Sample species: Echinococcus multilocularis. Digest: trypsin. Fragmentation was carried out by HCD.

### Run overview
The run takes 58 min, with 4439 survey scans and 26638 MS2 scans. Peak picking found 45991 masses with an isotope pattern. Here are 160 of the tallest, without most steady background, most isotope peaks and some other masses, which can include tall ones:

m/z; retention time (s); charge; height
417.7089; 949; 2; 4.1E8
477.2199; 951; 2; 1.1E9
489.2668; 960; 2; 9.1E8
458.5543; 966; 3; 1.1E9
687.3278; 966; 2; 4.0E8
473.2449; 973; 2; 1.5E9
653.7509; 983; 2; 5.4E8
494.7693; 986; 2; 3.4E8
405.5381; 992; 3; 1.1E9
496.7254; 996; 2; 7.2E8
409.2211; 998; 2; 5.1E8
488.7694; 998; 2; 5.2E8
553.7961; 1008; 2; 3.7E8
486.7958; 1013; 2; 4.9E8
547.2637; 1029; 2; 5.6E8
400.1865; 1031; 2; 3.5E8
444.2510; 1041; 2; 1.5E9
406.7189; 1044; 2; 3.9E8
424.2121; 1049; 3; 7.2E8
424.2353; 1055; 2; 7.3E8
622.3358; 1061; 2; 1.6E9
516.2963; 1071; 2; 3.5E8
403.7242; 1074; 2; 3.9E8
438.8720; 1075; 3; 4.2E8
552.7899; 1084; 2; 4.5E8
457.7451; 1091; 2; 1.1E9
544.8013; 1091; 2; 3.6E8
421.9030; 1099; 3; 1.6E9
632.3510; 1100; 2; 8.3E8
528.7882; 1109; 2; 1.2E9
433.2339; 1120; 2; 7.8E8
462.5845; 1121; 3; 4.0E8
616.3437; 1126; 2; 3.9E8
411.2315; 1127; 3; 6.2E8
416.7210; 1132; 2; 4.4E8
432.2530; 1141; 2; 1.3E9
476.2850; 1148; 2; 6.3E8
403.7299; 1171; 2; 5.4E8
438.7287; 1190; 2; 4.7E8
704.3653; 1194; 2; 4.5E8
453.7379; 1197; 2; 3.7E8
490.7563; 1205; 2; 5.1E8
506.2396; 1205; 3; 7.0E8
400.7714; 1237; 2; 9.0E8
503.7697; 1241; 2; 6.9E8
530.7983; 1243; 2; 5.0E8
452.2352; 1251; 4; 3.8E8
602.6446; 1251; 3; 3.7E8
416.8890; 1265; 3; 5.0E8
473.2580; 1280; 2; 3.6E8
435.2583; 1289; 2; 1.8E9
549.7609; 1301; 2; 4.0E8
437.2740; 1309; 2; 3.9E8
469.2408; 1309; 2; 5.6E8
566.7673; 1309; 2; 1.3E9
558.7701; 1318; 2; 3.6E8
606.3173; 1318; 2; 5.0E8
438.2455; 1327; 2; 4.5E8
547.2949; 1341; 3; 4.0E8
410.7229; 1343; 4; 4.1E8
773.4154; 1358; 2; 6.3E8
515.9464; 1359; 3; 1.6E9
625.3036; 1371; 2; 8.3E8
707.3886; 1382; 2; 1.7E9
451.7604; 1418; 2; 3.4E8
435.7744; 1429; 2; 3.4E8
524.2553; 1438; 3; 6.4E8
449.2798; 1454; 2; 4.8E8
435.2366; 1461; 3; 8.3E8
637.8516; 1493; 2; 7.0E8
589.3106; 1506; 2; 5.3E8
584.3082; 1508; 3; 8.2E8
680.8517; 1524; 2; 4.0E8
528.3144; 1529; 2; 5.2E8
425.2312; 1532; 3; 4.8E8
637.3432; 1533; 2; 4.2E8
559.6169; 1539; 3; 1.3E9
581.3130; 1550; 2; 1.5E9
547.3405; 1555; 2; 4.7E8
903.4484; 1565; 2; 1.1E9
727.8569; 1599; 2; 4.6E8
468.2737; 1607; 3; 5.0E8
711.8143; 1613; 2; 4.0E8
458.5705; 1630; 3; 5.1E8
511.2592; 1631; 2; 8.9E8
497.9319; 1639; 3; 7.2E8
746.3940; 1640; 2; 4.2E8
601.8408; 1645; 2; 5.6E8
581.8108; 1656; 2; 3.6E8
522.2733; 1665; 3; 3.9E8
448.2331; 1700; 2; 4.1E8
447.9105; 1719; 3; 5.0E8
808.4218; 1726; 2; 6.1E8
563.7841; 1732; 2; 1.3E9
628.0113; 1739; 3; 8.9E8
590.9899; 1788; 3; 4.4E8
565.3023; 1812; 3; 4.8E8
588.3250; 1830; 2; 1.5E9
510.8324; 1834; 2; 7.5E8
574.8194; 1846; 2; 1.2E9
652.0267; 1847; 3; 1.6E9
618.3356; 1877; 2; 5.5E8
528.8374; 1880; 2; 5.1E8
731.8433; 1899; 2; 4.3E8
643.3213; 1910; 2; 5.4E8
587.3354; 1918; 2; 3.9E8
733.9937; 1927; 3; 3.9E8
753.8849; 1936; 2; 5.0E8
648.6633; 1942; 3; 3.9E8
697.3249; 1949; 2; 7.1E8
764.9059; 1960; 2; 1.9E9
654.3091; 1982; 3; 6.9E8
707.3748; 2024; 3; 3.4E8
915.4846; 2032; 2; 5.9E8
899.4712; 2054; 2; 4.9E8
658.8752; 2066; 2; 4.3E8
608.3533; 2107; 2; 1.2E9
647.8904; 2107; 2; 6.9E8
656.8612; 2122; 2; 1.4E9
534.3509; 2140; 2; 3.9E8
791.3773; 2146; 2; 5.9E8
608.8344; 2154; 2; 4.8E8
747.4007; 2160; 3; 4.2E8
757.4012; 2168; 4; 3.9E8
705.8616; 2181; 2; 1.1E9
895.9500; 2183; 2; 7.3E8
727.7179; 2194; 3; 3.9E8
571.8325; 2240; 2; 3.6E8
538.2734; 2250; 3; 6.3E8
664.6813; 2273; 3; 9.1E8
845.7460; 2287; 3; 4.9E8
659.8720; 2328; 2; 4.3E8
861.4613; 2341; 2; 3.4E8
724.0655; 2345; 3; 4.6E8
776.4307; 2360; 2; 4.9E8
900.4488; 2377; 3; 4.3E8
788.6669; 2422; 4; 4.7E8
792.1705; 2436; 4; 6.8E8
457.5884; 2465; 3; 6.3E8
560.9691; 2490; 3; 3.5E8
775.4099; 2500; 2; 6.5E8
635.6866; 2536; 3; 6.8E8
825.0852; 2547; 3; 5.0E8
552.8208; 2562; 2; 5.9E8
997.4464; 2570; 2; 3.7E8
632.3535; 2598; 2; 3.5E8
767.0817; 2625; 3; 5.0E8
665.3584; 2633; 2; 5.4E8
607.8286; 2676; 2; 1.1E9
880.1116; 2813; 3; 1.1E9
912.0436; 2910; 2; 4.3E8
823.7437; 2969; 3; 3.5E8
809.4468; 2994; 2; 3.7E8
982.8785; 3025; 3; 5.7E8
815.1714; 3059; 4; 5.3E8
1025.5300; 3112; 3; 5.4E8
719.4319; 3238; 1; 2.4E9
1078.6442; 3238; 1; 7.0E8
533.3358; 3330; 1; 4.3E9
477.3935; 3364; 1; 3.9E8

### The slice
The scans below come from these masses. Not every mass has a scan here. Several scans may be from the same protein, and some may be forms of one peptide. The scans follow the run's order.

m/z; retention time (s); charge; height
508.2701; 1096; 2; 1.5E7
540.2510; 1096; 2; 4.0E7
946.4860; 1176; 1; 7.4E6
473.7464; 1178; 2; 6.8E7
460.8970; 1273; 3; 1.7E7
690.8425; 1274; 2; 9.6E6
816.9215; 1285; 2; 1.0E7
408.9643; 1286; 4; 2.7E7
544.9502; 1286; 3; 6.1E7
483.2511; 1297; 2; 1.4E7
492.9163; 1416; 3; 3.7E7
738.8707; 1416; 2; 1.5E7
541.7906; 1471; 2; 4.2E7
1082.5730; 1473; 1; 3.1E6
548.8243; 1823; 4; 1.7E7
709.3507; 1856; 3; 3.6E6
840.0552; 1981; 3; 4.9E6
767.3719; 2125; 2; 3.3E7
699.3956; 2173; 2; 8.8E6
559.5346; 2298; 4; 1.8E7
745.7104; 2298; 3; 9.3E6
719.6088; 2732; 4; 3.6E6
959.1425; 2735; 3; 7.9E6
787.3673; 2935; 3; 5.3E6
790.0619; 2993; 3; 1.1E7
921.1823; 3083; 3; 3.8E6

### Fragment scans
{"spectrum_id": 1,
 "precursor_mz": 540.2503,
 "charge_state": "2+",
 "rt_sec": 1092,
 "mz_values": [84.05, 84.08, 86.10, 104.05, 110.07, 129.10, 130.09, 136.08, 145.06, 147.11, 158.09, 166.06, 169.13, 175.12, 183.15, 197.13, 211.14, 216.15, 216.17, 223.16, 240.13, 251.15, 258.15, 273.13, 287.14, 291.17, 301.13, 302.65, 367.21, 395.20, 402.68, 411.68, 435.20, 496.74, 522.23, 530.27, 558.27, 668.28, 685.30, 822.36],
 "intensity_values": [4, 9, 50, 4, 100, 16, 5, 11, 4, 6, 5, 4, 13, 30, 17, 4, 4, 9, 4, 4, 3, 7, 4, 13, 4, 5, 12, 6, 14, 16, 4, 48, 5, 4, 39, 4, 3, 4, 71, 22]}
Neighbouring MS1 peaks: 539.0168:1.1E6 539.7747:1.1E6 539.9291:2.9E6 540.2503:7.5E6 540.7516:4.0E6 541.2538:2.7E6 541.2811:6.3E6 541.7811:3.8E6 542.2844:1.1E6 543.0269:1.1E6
Explained peaks: 175.12 -> y1+ +R, 435.20 -> y3+ +ME, 522.23 -> y4+ +S, 685.30 -> y5+ +Y, 822.36 -> y6+ +H, 411.68 -> y6++, 496.74 -> y8++ +GL, 145.06 -> b2+ +SG, 258.15 -> b3+ +L, 395.20 -> b4+ +H, 558.27 -> b5+ +Y, 158.09 -> y1-NH3+, 287.14 -> y2-NH3+, 668.28 -> y5-NH3+, 402.68 -> y6-H2O++, 240.13 -> b3-H2O+, 367.21 -> a4+, 530.27 -> a5+, 223.16 -> LH-CO internal, 251.15 -> LH internal, 273.13 -> HY-CO internal, 301.13 -> HY internal, 84.05 -> immonium E-H2O, 86.10 -> immonium L/I, 104.05 -> immonium M, 110.07 -> immonium H, 136.08 -> immonium Y
Candidate: SGLHYSMER
Assignment confidence: near certain
Source protein: Glutamate dehydrogenase (A0A068Y8H1)

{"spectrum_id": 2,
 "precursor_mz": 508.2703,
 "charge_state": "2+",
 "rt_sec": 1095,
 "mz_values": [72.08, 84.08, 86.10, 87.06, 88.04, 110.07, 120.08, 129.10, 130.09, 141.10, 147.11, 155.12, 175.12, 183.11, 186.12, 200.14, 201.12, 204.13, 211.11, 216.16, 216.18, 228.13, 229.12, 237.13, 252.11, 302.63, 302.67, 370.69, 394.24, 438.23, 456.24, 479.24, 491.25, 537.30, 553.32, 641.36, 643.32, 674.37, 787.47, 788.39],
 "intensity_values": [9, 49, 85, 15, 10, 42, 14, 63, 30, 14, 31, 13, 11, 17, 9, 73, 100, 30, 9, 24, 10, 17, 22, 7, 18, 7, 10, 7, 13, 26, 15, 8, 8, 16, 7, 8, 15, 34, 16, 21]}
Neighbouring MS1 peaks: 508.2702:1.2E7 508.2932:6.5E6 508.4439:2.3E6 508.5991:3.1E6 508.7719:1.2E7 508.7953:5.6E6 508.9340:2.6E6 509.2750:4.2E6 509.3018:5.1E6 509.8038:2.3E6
Explained peaks: 147.11 -> y1+ +K, 204.13 -> y2+ +G, 438.23 -> y4+ +SF, 537.30 -> y5+ +V, 788.39 -> y7+ +NH, 228.13 -> b2+ +NL, 479.24 -> b4+ +NH, 129.10 -> y1-H2O+, 130.09 -> y1-NH3+, 186.12 -> y2-H2O+, 211.11 -> b2-NH3+, 87.06 -> a1+, 200.14 -> a2+, 252.11 -> NH internal, 72.08 -> immonium V, 84.08 -> immonium K-NH3, 86.10 -> immonium L/I, 110.07 -> immonium H, 120.08 -> immonium F
Candidate: NLNHVSFGK
Assignment confidence: near certain
Source protein: Glutamate dehydrogenase (A0A068Y8H1)

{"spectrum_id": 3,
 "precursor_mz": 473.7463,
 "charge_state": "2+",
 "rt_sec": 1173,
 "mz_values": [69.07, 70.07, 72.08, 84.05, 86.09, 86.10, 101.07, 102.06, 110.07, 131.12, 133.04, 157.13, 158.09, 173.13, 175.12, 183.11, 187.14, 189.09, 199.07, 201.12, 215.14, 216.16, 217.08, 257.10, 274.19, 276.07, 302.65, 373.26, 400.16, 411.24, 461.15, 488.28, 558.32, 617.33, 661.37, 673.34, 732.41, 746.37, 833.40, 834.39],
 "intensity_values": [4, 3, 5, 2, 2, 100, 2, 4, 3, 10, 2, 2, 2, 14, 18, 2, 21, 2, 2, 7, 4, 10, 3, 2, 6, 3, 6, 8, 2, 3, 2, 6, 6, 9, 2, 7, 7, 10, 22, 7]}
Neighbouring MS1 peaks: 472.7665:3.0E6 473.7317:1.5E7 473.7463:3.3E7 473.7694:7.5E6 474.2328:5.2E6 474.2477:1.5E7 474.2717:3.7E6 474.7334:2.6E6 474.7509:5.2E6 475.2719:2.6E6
Explained peaks: 175.12 -> y1+ +R, 274.19 -> y2+ +V, 373.26 -> y3+ +V, 488.28 -> y4+ +D, 617.33 -> y5+ +E, 746.37 -> y6+ +E, 833.40 -> y7+ +S, 201.12 -> b2+ +IS, 158.09 -> y1-NH3+, 183.11 -> b2-H2O+, 173.13 -> a2+, 189.09 -> SE-CO internal, 199.07 -> SE-H2O internal, 217.08 -> SE internal, 461.15 -> SEED internal, 72.08 -> immonium V, 84.05 -> immonium E-H2O, 86.10 -> immonium L/I, 102.06 -> immonium E
Candidate: ISEEDVVR
Assignment confidence: near certain
Source protein: Glutamate dehydrogenase (A0A068Y8H1)

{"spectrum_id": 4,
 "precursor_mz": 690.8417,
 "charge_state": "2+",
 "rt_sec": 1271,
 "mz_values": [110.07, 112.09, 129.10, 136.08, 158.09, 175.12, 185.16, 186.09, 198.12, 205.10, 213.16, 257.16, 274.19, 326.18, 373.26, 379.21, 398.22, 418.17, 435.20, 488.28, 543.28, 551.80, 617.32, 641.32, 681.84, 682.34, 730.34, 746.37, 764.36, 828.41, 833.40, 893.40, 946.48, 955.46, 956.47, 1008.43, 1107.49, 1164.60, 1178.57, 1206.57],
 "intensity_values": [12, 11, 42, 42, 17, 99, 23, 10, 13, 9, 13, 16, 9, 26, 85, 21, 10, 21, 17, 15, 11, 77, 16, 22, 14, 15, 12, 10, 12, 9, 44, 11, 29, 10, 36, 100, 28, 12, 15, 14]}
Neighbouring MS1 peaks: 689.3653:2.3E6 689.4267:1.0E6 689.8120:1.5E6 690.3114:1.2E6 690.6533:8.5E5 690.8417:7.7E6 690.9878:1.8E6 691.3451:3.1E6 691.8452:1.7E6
Relative to scan 3, this peptide measures about 434.19 Da heavier. Recurring here: that scan's y1+, y2+, y3+, y4+, y5+, y6+ and y7+.
Explained peaks: 175.12 -> y1+ +R, 274.19 -> y2+ +V, 373.26 -> y3+ +V, 488.28 -> y4+ +D, 617.32 -> y5+ +E, 746.37 -> y6+ +E, 833.40 -> y7+ +S, 946.48 -> y8+ +I, 551.80 -> y9++ +R, 435.20 -> b3+ +YDR, 764.36 -> b6+ +ISE, 893.40 -> b7+ +E, 1008.43 -> b8+ +D, 1107.49 -> b9+ +V, 1206.57 -> b10+ +V, 158.09 -> y1-NH3+, 257.16 -> y2-NH3+, 543.28 -> y9-NH3++, 418.17 -> b3-NH3+, 1178.57 -> a10+, 681.84 -> precursor-H2O++, 112.09 -> immonium R-NH3, 136.08 -> immonium Y
Candidate: YDRISEEDVVR
Assignment confidence: near certain
Source protein: Glutamate dehydrogenase (A0A068Y8H1)

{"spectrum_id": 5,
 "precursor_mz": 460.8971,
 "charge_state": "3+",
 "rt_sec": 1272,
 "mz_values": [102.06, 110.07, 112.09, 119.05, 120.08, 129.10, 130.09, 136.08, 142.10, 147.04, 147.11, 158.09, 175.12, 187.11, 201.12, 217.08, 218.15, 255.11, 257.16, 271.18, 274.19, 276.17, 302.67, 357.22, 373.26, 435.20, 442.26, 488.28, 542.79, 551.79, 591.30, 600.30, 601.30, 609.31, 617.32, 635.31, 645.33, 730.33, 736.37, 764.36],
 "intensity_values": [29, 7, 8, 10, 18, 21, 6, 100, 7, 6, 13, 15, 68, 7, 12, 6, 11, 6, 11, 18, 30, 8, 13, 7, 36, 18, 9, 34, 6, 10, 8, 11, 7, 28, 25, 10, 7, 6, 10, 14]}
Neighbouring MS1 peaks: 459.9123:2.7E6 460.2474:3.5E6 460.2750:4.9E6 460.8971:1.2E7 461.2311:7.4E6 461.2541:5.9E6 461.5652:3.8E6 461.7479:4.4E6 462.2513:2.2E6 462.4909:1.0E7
The same neutral mass as scan 4, at another charge and at about the same time. The peaks in common include that scan's b3+, b6+, y1+, y2+, y3+, y4+, y5+ and y9++.
Explained peaks: 175.12 -> y1+ +R, 274.19 -> y2+ +V, 373.26 -> y3+ +V, 488.28 -> y4+ +D, 617.32 -> y5+ +E, 551.79 -> y9++, 609.31 -> y10++ +D, 435.20 -> b3+ +YDR, 635.31 -> b5+ +IS, 764.36 -> b6+ +E, 158.09 -> y1-NH3+, 257.16 -> y2-NH3+, 600.30 -> y5-NH3+, 542.79 -> y9-H2O++, 736.37 -> a6+, 201.12 -> IS internal, 217.08 -> SE internal, 357.22 -> RIS internal, 102.06 -> immonium E, 112.09 -> immonium R-NH3, 136.08 -> immonium Y
Candidate: YDRISEEDVVR
Assignment confidence: near certain
Source protein: Glutamate dehydrogenase (A0A068Y8H1)

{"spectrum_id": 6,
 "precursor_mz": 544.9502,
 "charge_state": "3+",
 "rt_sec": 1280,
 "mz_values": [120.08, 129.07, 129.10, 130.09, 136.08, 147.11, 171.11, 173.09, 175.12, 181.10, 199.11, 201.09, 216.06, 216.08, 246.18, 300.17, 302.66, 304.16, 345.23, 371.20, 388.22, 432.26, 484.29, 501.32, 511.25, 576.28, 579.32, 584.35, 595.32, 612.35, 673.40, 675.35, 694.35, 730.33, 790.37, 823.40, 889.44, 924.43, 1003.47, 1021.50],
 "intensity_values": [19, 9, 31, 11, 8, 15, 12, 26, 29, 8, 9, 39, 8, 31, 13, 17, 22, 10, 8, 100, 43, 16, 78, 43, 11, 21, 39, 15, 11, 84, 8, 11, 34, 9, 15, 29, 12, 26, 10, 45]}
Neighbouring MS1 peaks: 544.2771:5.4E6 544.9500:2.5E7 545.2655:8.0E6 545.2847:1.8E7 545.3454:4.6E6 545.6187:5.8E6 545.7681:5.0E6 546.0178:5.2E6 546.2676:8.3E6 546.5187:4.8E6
Explained peaks: 175.12 -> y1+ +R, 304.16 -> y2+ +E, 432.26 -> y3+ +K, 579.32 -> y4+ +F, 694.35 -> y5+ +D, 823.40 -> y6+ +E, 924.43 -> y7+ +T, 1021.50 -> y8+ +P, 511.25 -> y8++, 371.20 -> b3+ +RVD, 484.29 -> b4+ +I, 612.35 -> b5+ +Q, 1003.47 -> y8-H2O+, 120.08 -> b2-NH3++, 595.32 -> b5-NH3+, 584.35 -> a5+, 171.11 -> PT-CO internal, 181.10 -> PT-H2O internal, 199.11 -> PT internal
Candidate: RVDIQPTEDFKER
Assignment confidence: near certain
Source protein: Glutamate dehydrogenase (A0A068Y8H1)

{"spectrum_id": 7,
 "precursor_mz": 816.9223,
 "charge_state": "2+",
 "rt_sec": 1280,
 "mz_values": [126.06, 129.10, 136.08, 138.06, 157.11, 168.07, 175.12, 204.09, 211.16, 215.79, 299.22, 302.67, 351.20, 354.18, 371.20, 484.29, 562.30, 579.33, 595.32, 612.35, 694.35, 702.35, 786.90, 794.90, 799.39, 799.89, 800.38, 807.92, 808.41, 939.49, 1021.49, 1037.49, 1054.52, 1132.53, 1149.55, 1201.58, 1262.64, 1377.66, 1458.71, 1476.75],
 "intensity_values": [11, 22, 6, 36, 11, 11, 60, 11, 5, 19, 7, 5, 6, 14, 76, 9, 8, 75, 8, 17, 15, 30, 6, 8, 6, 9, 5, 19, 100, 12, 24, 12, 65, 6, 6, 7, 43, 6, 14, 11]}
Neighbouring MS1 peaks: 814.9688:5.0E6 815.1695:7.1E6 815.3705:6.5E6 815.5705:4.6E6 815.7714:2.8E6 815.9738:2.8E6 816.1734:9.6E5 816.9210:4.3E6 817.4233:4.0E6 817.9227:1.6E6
The same neutral mass as scan 6, in a different charge state and at about the same time. Shared peaks include scan 6's b3+, b4+, b5+, y1+, y4+, y5+ and y8+.
Explained peaks: 175.12 -> y1+ +R, 579.33 -> y4+ +FKE, 694.35 -> y5+ +D, 1021.49 -> y8+ +PTE, 1149.55 -> y9+ +Q, 1262.64 -> y10+ +I, 1377.66 -> y11+ +D, 1476.75 -> y12+ +V, 371.20 -> b3+ +RVD, 484.29 -> b4+ +I, 612.35 -> b5+ +Q, 939.49 -> b8+ +PTE, 1054.52 -> b9+ +D, 1201.58 -> b10+ +F, 1458.71 -> b12+ +KE, 157.11 -> y1-H2O+, 562.30 -> y4-NH3+, 1132.53 -> y9-NH3+, 354.18 -> b3-NH3+, 595.32 -> b5-NH3+, 1037.49 -> b9-NH3+, 807.92 -> precursor-H2O++, 808.41 -> precursor-NH3++
Candidate: RVDIQPTEDFKER
Assignment confidence: near certain
Source protein: Glutamate dehydrogenase (A0A068Y8H1)

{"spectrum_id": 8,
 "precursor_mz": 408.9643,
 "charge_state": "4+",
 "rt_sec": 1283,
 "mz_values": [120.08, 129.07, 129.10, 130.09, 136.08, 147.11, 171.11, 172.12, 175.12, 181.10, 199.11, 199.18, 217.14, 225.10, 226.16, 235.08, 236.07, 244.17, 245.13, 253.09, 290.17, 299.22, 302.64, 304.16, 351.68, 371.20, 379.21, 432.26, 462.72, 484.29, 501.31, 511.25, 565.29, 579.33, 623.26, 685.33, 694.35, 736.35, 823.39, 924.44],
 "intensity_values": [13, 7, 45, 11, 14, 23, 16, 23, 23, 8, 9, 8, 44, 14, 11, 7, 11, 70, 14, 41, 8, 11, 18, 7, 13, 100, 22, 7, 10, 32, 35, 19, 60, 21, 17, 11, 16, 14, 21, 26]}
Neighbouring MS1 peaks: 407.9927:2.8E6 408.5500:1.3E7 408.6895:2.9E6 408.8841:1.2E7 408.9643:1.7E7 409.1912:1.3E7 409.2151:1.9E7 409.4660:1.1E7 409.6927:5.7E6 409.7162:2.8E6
The same neutral mass as scan 6, at another charge and at about the same time. The peaks in common include scan 6's y1+, y2+, y3+, y4+, y5+, y6+, y7+ and y8++.
Explained peaks: 175.12 -> y1+ +R, 304.16 -> y2+ +E, 432.26 -> y3+ +K, 579.33 -> y4+ +F, 290.17 -> y4++, 694.35 -> y5+ +D, 823.39 -> y6+ +E, 924.44 -> y7+ +T, 462.72 -> y7++, 511.25 -> y8++ +P, 371.20 -> b3+ +RVD, 484.29 -> b4+ +I, 120.08 -> b2-NH3++
Candidate: RVDIQPTEDFKER
Assignment confidence: near certain
Source protein: Glutamate dehydrogenase (A0A068Y8H1)

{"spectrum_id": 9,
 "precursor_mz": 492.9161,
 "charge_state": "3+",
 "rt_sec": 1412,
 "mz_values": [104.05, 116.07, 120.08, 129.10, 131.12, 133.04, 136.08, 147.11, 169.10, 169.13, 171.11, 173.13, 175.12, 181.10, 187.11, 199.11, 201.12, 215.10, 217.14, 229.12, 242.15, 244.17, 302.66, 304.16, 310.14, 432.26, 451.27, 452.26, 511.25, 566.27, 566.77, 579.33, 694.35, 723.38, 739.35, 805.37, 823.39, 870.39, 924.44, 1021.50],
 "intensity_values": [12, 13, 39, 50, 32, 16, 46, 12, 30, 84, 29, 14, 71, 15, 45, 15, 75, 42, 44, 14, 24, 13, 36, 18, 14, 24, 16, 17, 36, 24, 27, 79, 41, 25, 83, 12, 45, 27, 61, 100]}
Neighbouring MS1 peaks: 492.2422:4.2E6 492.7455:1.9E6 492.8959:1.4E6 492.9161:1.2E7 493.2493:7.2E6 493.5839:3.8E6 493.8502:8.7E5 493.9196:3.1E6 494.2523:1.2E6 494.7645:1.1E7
Relative to scan 8, the neutral mass is about 156.10 Da lighter. Shared peaks include that scan's y1+, y2+, y3+, y4+, y5+, y6+, y7+ and y8++. Moved by the same mass: scan 8's b3+ to 215.10 (b2+ here).
Explained peaks: 175.12 -> y1+ +R, 304.16 -> y2+ +E, 432.26 -> y3+ +K, 579.33 -> y4+ +F, 694.35 -> y5+ +D, 823.39 -> y6+ +E, 924.44 -> y7+ +T, 1021.50 -> y8+ +P, 511.25 -> y8++, 215.10 -> b2+ +VD, 566.27 -> y9-H2O++, 566.77 -> y9-NH3++, 187.11 -> a2+, 171.11 -> PT-CO internal, 181.10 -> PT-H2O internal, 199.11 -> PT internal, 201.12 -> DI-CO internal, 229.12 -> DI internal, 242.15 -> IQ internal, 120.08 -> immonium F
Candidate: VDIQPTEDFKER
Assignment confidence: near certain
Source protein: Glutamate dehydrogenase (A0A068Y8H1)

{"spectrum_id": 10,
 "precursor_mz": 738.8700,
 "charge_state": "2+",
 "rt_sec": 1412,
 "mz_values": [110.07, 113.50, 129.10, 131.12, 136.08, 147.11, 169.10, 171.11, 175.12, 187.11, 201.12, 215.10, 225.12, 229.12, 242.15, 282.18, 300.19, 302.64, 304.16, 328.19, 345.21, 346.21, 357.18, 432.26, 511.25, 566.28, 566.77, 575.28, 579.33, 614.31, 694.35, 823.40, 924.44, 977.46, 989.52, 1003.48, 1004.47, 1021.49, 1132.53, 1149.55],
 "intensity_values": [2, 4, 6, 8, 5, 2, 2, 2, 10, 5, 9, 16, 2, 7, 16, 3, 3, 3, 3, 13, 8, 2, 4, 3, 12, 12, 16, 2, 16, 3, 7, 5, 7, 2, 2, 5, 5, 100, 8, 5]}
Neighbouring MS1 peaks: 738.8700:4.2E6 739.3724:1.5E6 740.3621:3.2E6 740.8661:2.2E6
Same neutral mass as scan 9, at another charge and at about the same time. The peaks in common include scan 9's y2+, y3+, y4+, y5+, y6+, y7+, y8+ and y8++.
Explained peaks: 175.12 -> y1+ +R, 304.16 -> y2+ +E, 432.26 -> y3+ +K, 579.33 -> y4+ +F, 694.35 -> y5+ +D, 823.40 -> y6+ +E, 924.44 -> y7+ +T, 1021.49 -> y8+ +P, 511.25 -> y8++, 1149.55 -> y9+ +Q, 575.28 -> y9++, 215.10 -> b2+ +VD, 328.19 -> b3+ +I, 1003.48 -> y8-H2O+, 1004.47 -> y8-NH3+, 1132.53 -> y9-NH3+, 566.28 -> y9-H2O++, 566.77 -> y9-NH3++, 187.11 -> a2+, 300.19 -> a3+, 201.12 -> DI-CO internal, 229.12 -> DI internal, 242.15 -> IQ internal, 357.18 -> DIQ internal
Candidate: VDIQPTEDFKER
Assignment confidence: near certain
Source protein: Glutamate dehydrogenase (A0A068Y8H1)

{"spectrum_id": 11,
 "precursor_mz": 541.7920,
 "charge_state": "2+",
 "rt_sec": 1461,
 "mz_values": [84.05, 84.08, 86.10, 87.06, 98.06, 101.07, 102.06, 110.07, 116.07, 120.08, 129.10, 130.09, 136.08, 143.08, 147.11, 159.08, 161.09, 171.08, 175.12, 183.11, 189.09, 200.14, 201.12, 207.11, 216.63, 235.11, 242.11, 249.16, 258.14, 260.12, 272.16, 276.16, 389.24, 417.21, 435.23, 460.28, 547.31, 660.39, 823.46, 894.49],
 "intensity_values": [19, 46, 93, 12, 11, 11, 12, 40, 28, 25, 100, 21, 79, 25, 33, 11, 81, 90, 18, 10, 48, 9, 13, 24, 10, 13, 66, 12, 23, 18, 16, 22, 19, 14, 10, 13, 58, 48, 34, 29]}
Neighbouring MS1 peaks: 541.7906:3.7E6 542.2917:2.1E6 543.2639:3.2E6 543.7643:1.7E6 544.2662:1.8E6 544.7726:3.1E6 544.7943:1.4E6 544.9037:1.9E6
Explained peaks: 147.11 -> y1+ +K, 276.16 -> y2+ +E, 389.24 -> y3+ +I, 460.28 -> y4+ +A, 547.31 -> y5+ +S, 660.39 -> y6+ +I, 823.46 -> y7+ +Y, 894.49 -> y8+ +A, 189.09 -> b2+ +TS, 260.12 -> b3+ +A, 129.10 -> y1-H2O+, 130.09 -> y1-NH3+, 258.14 -> y2-H2O+, 171.08 -> b2-H2O+, 242.11 -> b3-H2O+, 161.09 -> a2+, 159.08 -> SA internal, 183.11 -> IS-H2O internal, 201.12 -> IS internal, 207.11 -> AY-CO internal, 235.11 -> AY internal, 272.16 -> ISA internal, 435.23 -> SAYI internal, 84.05 -> immonium E-H2O, 84.08 -> immonium K-NH3, 86.10 -> immonium L/I, 102.06 -> immonium E, 136.08 -> immonium Y
Candidate: TSAYISAIEK
Assignment confidence: near certain
Source protein: Glutamate dehydrogenase (A0A068Y8H1)

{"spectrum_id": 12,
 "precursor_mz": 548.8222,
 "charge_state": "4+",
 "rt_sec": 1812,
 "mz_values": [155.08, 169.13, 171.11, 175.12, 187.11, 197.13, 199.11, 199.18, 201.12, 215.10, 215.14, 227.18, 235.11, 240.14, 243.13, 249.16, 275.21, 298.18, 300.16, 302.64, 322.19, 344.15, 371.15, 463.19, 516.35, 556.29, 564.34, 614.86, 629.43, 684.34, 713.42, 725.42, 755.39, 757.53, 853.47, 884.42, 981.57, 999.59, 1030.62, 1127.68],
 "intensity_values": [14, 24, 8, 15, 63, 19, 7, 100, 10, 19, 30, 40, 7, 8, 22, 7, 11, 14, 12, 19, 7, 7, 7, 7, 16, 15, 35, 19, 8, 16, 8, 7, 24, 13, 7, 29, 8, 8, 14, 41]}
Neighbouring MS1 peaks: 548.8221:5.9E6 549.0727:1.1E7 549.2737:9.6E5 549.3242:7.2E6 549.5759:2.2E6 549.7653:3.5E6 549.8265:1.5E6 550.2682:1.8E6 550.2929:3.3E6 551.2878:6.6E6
Explained peaks: 275.21 -> y2+ +KK, 516.35 -> y4+ +LQ, 629.43 -> y5+ +I, 757.53 -> y6+ +K, 1030.62 -> y9+ +SAD, 1127.68 -> y10+ +P, 564.34 -> y10++, 614.86 -> y11++ +T, 227.18 -> b2+ +LI, 199.18 -> a2+, 298.18 -> PVT internal, 300.16 -> LEG internal, 371.15 -> PSAD internal
Candidate: LILEGANGPVTPSADKILQKK
Assignment confidence: very likely
Source protein: Glutamate dehydrogenase (A0A068Y8H1)
Likely co-fragmented peptide: DVEAQSFFR [z=2] - 175.12 -> y1+, 215.10 -> b2+, 322.19 -> y2+, 344.15 -> b3+, 556.29 -> y4+, 684.34 -> y5+, 755.39 -> y6+, 884.42 -> y7+

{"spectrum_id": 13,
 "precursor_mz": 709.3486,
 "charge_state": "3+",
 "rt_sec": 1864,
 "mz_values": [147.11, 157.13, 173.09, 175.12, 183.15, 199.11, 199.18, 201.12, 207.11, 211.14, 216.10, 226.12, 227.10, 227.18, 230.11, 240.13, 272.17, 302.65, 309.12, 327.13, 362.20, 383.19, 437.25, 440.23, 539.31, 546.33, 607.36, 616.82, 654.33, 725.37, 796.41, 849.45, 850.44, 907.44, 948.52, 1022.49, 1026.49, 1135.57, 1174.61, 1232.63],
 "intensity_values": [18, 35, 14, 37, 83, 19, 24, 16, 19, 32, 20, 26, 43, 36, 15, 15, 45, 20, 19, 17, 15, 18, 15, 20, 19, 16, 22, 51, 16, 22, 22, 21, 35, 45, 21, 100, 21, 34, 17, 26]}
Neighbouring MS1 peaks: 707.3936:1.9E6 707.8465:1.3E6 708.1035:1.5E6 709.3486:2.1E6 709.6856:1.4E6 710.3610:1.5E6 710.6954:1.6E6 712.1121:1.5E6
Explained peaks: 147.11 -> y1+ +K, 207.11 -> y3++ +HE, 907.44 -> y7+, 327.13 -> b4-H2O+, 173.09 -> a2+, 230.11 -> a3+
Candidate: EAGSLIVSAFDQPPHYHEK selected as M+1
Assignment confidence: long shot
Source protein: Inositol-1-monophosphatase (EmuJ_000451900, A0A068XYG1), if the peptide is right

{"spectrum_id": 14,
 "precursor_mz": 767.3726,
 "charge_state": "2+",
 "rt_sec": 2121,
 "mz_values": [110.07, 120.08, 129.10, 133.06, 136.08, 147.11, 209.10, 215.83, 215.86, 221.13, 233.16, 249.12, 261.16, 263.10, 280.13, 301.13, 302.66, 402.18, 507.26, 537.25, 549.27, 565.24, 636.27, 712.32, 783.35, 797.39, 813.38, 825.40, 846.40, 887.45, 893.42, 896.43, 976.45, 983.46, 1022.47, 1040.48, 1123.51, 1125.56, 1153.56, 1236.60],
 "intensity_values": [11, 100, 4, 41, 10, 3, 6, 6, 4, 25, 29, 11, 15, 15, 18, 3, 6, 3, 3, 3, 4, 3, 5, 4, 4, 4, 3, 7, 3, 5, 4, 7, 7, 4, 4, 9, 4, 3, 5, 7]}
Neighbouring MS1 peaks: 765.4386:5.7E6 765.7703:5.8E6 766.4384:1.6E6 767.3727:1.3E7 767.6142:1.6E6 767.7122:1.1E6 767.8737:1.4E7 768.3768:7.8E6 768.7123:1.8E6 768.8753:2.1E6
Explained peaks: 133.06 -> y1+ +N, 280.13 -> y2+ +F, 846.40 -> y8+, 261.16 -> b2+ +IF, 825.40 -> b6+, 896.43 -> b7+ +A, 983.46 -> b8+ +S, 1040.48 -> b9+ +G, 1153.56 -> b10+ +L, 263.10 -> y2-NH3+, 507.26 -> b4-H2O+, 1022.47 -> b9-H2O+, 1236.60 -> b11-H2O+, 233.16 -> a2+, 209.10 -> HA internal, 221.13 -> TF-CO internal, 249.12 -> TF internal, 301.13 -> YH internal, 402.18 -> TYH internal, 565.24 -> YTYH internal, 110.07 -> immonium H, 120.08 -> immonium F, 136.08 -> immonium Y
Candidate: IFYTYHASGLTFN
Assignment confidence: near certain
Source protein: Glutamate dehydrogenase (A0A068Y8H1)

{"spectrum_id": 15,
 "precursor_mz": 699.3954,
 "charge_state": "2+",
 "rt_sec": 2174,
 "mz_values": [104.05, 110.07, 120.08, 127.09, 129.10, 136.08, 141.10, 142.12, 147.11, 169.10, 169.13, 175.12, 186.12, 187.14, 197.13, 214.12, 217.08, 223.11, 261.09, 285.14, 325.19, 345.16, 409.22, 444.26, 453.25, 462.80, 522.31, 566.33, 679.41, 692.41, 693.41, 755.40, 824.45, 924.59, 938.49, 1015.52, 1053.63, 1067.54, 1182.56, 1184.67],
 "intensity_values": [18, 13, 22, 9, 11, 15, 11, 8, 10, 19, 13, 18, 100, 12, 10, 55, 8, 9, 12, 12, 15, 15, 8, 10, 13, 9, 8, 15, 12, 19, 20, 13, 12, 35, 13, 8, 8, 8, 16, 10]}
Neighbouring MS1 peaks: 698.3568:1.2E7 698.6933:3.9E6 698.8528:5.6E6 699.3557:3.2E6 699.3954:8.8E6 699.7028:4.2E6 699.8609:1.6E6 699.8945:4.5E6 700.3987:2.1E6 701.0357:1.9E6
Explained peaks: 147.11 -> y1+ +K, 924.59 -> y8+, 462.80 -> y8++, 1053.63 -> y9+ +E, 1184.67 -> y10+ +M, 214.12 -> b2+ +NV, 345.16 -> b3+ +M, 129.10 -> y1-H2O+, 186.12 -> a2+, 325.19 -> PVQ internal, 453.25 -> PVQQ internal, 566.33 -> PVQQL internal, 679.41 -> PVQQLL internal, 104.05 -> immonium M
Candidate: NVMEPVQQLLVK
Assignment confidence: very likely
Source protein: Glycolipid transfer protein (EmuJ_000827550, A0A068YE97)

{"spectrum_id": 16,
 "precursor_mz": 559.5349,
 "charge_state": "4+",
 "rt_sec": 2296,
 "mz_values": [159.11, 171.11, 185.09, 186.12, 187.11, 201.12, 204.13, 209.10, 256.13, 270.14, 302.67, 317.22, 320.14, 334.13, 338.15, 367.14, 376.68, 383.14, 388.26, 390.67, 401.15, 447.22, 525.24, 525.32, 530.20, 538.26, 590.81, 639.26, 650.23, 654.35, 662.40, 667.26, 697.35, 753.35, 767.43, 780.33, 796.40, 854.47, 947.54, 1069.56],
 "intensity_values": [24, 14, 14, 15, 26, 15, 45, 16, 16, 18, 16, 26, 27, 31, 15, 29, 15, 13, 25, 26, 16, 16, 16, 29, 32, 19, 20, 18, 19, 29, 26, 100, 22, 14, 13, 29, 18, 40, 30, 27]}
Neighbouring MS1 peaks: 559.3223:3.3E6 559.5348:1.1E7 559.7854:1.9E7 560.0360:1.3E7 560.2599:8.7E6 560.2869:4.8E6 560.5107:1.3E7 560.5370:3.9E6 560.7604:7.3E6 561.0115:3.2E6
Explained peaks: 204.13 -> y2+ +GK, 317.22 -> y3+ +L, 159.11 -> y3++, 388.26 -> y4+ +A, 525.32 -> y5+ +H, 654.35 -> y6+ +E, 767.43 -> y7+ +L, 854.47 -> y8+ +S, 1069.56 -> y10+ +SQ, 367.14 -> b3+ +DNH, 530.20 -> b4+ +Y, 667.26 -> b5+ +H, 334.13 -> b5++, 780.33 -> b6+ +I, 390.67 -> b6++, 447.22 -> b7++ +L, 186.12 -> y2-H2O+, 187.11 -> y2-NH3+, 650.23 -> b5-NH3+, 525.24 -> b9-H2O++, 639.26 -> a5+, 171.11 -> LG internal, 201.12 -> LS internal, 209.10 -> HA internal, 320.14 -> EHA-H2O internal, 338.15 -> EHA internal
Candidate: DNHYHILSSVSQSLEHALGK
Assignment confidence: near certain
Source protein: Glutamate dehydrogenase (A0A068Y8H1)

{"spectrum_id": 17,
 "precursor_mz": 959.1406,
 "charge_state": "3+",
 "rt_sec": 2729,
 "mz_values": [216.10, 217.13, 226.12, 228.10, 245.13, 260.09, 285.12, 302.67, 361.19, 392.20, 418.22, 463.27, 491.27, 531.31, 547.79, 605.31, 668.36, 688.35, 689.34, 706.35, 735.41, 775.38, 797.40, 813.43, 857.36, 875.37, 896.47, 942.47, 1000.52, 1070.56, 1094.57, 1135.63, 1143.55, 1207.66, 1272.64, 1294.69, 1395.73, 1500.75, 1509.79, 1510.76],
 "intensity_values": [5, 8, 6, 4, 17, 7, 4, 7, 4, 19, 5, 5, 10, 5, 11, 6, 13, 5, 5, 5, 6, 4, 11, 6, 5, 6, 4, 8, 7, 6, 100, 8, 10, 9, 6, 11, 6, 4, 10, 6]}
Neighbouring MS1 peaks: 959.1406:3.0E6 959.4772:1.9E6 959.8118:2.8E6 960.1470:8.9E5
Explained peaks: 813.43 -> y6+, 942.47 -> y7+ +E, 1070.56 -> y8+ +K, 1272.64 -> y10+ +AM, 1500.75 -> y12+ +LD, 1143.55 -> y19++, 688.35 -> b12++
Candidate: LAYNKPNMDTQVLDAMKEFVTQYR
Assignment confidence: very likely
Source protein: Glycolipid transfer protein (EmuJ_000827550, A0A068YE97)
Likely co-fragmented peptide: STGNSEEGIPFFVNTSIPTVEHLGWR [z=3] - 418.22 -> y3+, 668.36 -> y5+, 797.40 -> y6+, 875.37 -> b9+, 896.47 -> y7+, 1094.57 -> y9+, 1207.66 -> y10+, 1294.69 -> y11+, 1509.79 -> y13+

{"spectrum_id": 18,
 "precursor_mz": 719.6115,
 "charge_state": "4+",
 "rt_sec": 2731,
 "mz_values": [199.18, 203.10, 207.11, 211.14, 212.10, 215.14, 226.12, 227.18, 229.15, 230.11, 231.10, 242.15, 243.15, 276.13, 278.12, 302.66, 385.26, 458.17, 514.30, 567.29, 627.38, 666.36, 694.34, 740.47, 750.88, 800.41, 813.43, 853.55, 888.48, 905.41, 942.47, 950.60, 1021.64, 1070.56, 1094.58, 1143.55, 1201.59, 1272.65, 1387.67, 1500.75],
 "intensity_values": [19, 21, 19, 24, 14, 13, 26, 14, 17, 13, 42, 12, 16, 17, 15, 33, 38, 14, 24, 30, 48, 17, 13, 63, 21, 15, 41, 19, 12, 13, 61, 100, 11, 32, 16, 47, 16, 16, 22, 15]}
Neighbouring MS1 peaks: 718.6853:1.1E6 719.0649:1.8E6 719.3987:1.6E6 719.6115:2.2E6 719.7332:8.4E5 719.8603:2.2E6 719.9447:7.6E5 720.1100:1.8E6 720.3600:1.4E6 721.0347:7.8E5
Same neutral mass as scan 17, in a different charge state and at about the same time. Recurring here: that scan's y6+, y7+, y8+, y10+, y12+ and y19++.
Explained peaks: 567.29 -> y4+, 666.36 -> y5+ +V, 813.43 -> y6+ +F, 942.47 -> y7+ +E, 1070.56 -> y8+ +K, 1272.65 -> y10+ +AM, 1387.67 -> y11+ +D, 694.34 -> y11++, 1500.75 -> y12+ +L, 750.88 -> y12++, 800.41 -> y13++ +V, 1143.55 -> y19++, 458.17 -> PNMD internal
Candidate: LAYNKPNMDTQVLDAMKEFVTQYR
Assignment confidence: very likely
Source protein: Glycolipid transfer protein (EmuJ_000827550, A0A068YE97)

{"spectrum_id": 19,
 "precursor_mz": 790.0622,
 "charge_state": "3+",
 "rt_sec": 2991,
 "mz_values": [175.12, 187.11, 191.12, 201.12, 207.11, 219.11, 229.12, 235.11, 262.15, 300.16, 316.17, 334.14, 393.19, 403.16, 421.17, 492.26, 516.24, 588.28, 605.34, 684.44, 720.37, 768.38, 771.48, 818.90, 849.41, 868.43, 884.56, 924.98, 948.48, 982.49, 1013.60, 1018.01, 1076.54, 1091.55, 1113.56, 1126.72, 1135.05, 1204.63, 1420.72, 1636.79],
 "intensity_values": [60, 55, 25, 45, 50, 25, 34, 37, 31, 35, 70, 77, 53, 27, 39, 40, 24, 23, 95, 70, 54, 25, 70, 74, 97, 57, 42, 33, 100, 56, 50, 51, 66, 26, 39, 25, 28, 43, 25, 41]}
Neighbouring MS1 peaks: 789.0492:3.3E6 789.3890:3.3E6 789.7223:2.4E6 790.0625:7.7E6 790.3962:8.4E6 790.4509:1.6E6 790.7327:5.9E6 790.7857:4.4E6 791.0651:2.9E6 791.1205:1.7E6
Explained peaks: 175.12 -> y1+ +R, 262.15 -> y2+ +S, 393.19 -> y3+ +M, 492.26 -> y4+ +V, 605.34 -> y5+ +L, 720.37 -> y6+ +D, 849.41 -> y7+ +E, 1076.54 -> y9+ +QV, 1204.63 -> y10+ +K, 768.38 -> y13++ +DTD, 1636.79 -> y14+ +T, 818.90 -> y14++, 868.43 -> y15++ +V, 924.98 -> y16++ +L, 982.49 -> y17++ +D, 1018.01 -> y18++ +A, 1091.55 -> y19++ +F, 1135.05 -> y20++ +S, 187.11 -> b2+ +VS, 316.17 -> b3-H2O+, 191.12 -> FA-CO internal, 201.12 -> VT internal, 207.11 -> SF-CO internal, 219.11 -> FA internal, 229.12 -> DL internal, 235.11 -> SF internal, 300.16 -> ADL internal, 334.14 -> FAD internal, 421.17 -> SFAD internal
Candidate: VSFADLVTDTDKQVEDLVMSR
Assignment confidence: near certain
Source protein: Inositol-1-monophosphatase (EmuJ_000451900, A0A068XYG1)

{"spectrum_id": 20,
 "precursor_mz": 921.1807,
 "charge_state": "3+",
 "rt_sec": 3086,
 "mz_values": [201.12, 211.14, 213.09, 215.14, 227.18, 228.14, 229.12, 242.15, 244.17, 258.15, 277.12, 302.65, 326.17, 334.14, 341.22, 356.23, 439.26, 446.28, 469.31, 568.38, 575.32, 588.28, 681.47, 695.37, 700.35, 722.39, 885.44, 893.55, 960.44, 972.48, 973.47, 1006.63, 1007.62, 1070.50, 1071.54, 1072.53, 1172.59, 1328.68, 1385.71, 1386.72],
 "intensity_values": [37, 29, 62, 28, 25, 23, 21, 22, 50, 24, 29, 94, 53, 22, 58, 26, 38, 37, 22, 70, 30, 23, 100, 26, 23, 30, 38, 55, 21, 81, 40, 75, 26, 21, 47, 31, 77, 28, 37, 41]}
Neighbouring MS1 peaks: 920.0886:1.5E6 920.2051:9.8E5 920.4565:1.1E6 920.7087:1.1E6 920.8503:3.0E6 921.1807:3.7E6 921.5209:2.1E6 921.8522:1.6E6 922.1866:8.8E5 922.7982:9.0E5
Explained peaks: 446.28 -> y3+ +WLK, 575.32 -> y4+ +E, 722.39 -> y5+ +F, 885.44 -> y6+ +Y, 972.48 -> y7+ +S, 1071.54 -> y8+ +V, 1172.59 -> y9+ +T, 1328.68 -> y11+ +GV, 1385.71 -> y12+ +G, 356.23 -> b3+ +KNI, 469.31 -> b4+ +L, 568.38 -> b5+ +V, 681.47 -> b6+ +I, 893.55 -> b8+ +PD, 1006.63 -> b9+ +L, 201.12 -> VT internal, 211.14 -> IP internal, 213.09 -> PD internal, 227.18 -> IL internal, 228.14 -> NI internal, 229.12 -> DL internal, 258.15 -> GVT internal, 277.12 -> FE internal, 326.17 -> IPD internal, 341.22 -> NIL internal, 439.26 -> IPDL internal, 1386.72 -> y12+ iso1
Candidate: KNILVIPDLLANAGGVTVSYFEWLK selected as M+1
Assignment confidence: toss-up
Other contenders: KNILVIPDLLAN[+0.9840]AGGVTVSYFEWLK - toss-up
Source protein: Glutamate dehydrogenase (A0A068Y8H1)

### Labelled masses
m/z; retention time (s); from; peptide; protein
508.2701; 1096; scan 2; NLNHVSFGK; Glutamate dehydrogenase (A0A068Y8H1)
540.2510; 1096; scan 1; SGLHYSMER; Glutamate dehydrogenase (A0A068Y8H1)
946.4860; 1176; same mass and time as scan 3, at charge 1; ISEEDVVR; Glutamate dehydrogenase (A0A068Y8H1)
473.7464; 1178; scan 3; ISEEDVVR; Glutamate dehydrogenase (A0A068Y8H1)
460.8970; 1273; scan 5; YDRISEEDVVR; Glutamate dehydrogenase (A0A068Y8H1)
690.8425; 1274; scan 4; YDRISEEDVVR; Glutamate dehydrogenase (A0A068Y8H1)
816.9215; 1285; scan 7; RVDIQPTEDFKER; Glutamate dehydrogenase (A0A068Y8H1)
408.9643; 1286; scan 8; RVDIQPTEDFKER; Glutamate dehydrogenase (A0A068Y8H1)
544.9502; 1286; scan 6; RVDIQPTEDFKER; Glutamate dehydrogenase (A0A068Y8H1)
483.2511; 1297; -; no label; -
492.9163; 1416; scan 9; VDIQPTEDFKER; Glutamate dehydrogenase (A0A068Y8H1)
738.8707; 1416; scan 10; VDIQPTEDFKER; Glutamate dehydrogenase (A0A068Y8H1)
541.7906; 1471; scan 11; TSAYISAIEK; Glutamate dehydrogenase (A0A068Y8H1)
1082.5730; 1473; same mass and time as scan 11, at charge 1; TSAYISAIEK; Glutamate dehydrogenase (A0A068Y8H1)
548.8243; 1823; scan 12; LILEGANGPVTPSADKILQKK; Glutamate dehydrogenase (A0A068Y8H1)
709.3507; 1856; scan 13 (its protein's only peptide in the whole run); EAGSLIVSAFDQPPHYHEK selected as M+1 (only a guess); Inositol-1-monophosphatase (A0A068XYG1), if the peptide is right (rests on one peptide)
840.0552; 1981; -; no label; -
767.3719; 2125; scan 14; IFYTYHASGLTFN; Glutamate dehydrogenase (A0A068Y8H1)
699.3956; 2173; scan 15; NVMEPVQQLLVK; Glycolipid transfer protein (A0A068YE97)
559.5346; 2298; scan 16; DNHYHILSSVSQSLEHALGK; Glutamate dehydrogenase (A0A068Y8H1)
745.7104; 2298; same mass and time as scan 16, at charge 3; DNHYHILSSVSQSLEHALGK; Glutamate dehydrogenase (A0A068Y8H1)
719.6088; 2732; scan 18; LAYNKPNMDTQVLDAMKEFVTQYR; Glycolipid transfer protein (A0A068YE97)
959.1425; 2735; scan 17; LAYNKPNMDTQVLDAMKEFVTQYR; Glycolipid transfer protein (A0A068YE97)
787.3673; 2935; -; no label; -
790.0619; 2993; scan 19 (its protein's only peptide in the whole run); VSFADLVTDTDKQVEDLVMSR; Inositol-1-monophosphatase (A0A068XYG1) (rests on one peptide)
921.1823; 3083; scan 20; KNILVIPDLLANAGGVTVSYFEWLK selected as M+1 (uncertain); Glutamate dehydrogenase (A0A068Y8H1)

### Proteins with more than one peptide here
- Scans 1, 2, 3, 4, 5, 6, 7, 8, 9, 10, 11, 12, 14, 16 and 20: 11 peptides of Glutamate dehydrogenase (A0A068Y8H1). These scans cover residues 367-420, 428-480 and 500-522 of its 522 residues.
- Scans 15, 17 and 18: 2 peptides of Glycolipid transfer protein (EmuJ_000827550, A0A068YE97). These scans cover residues 160-195 of its 212 residues.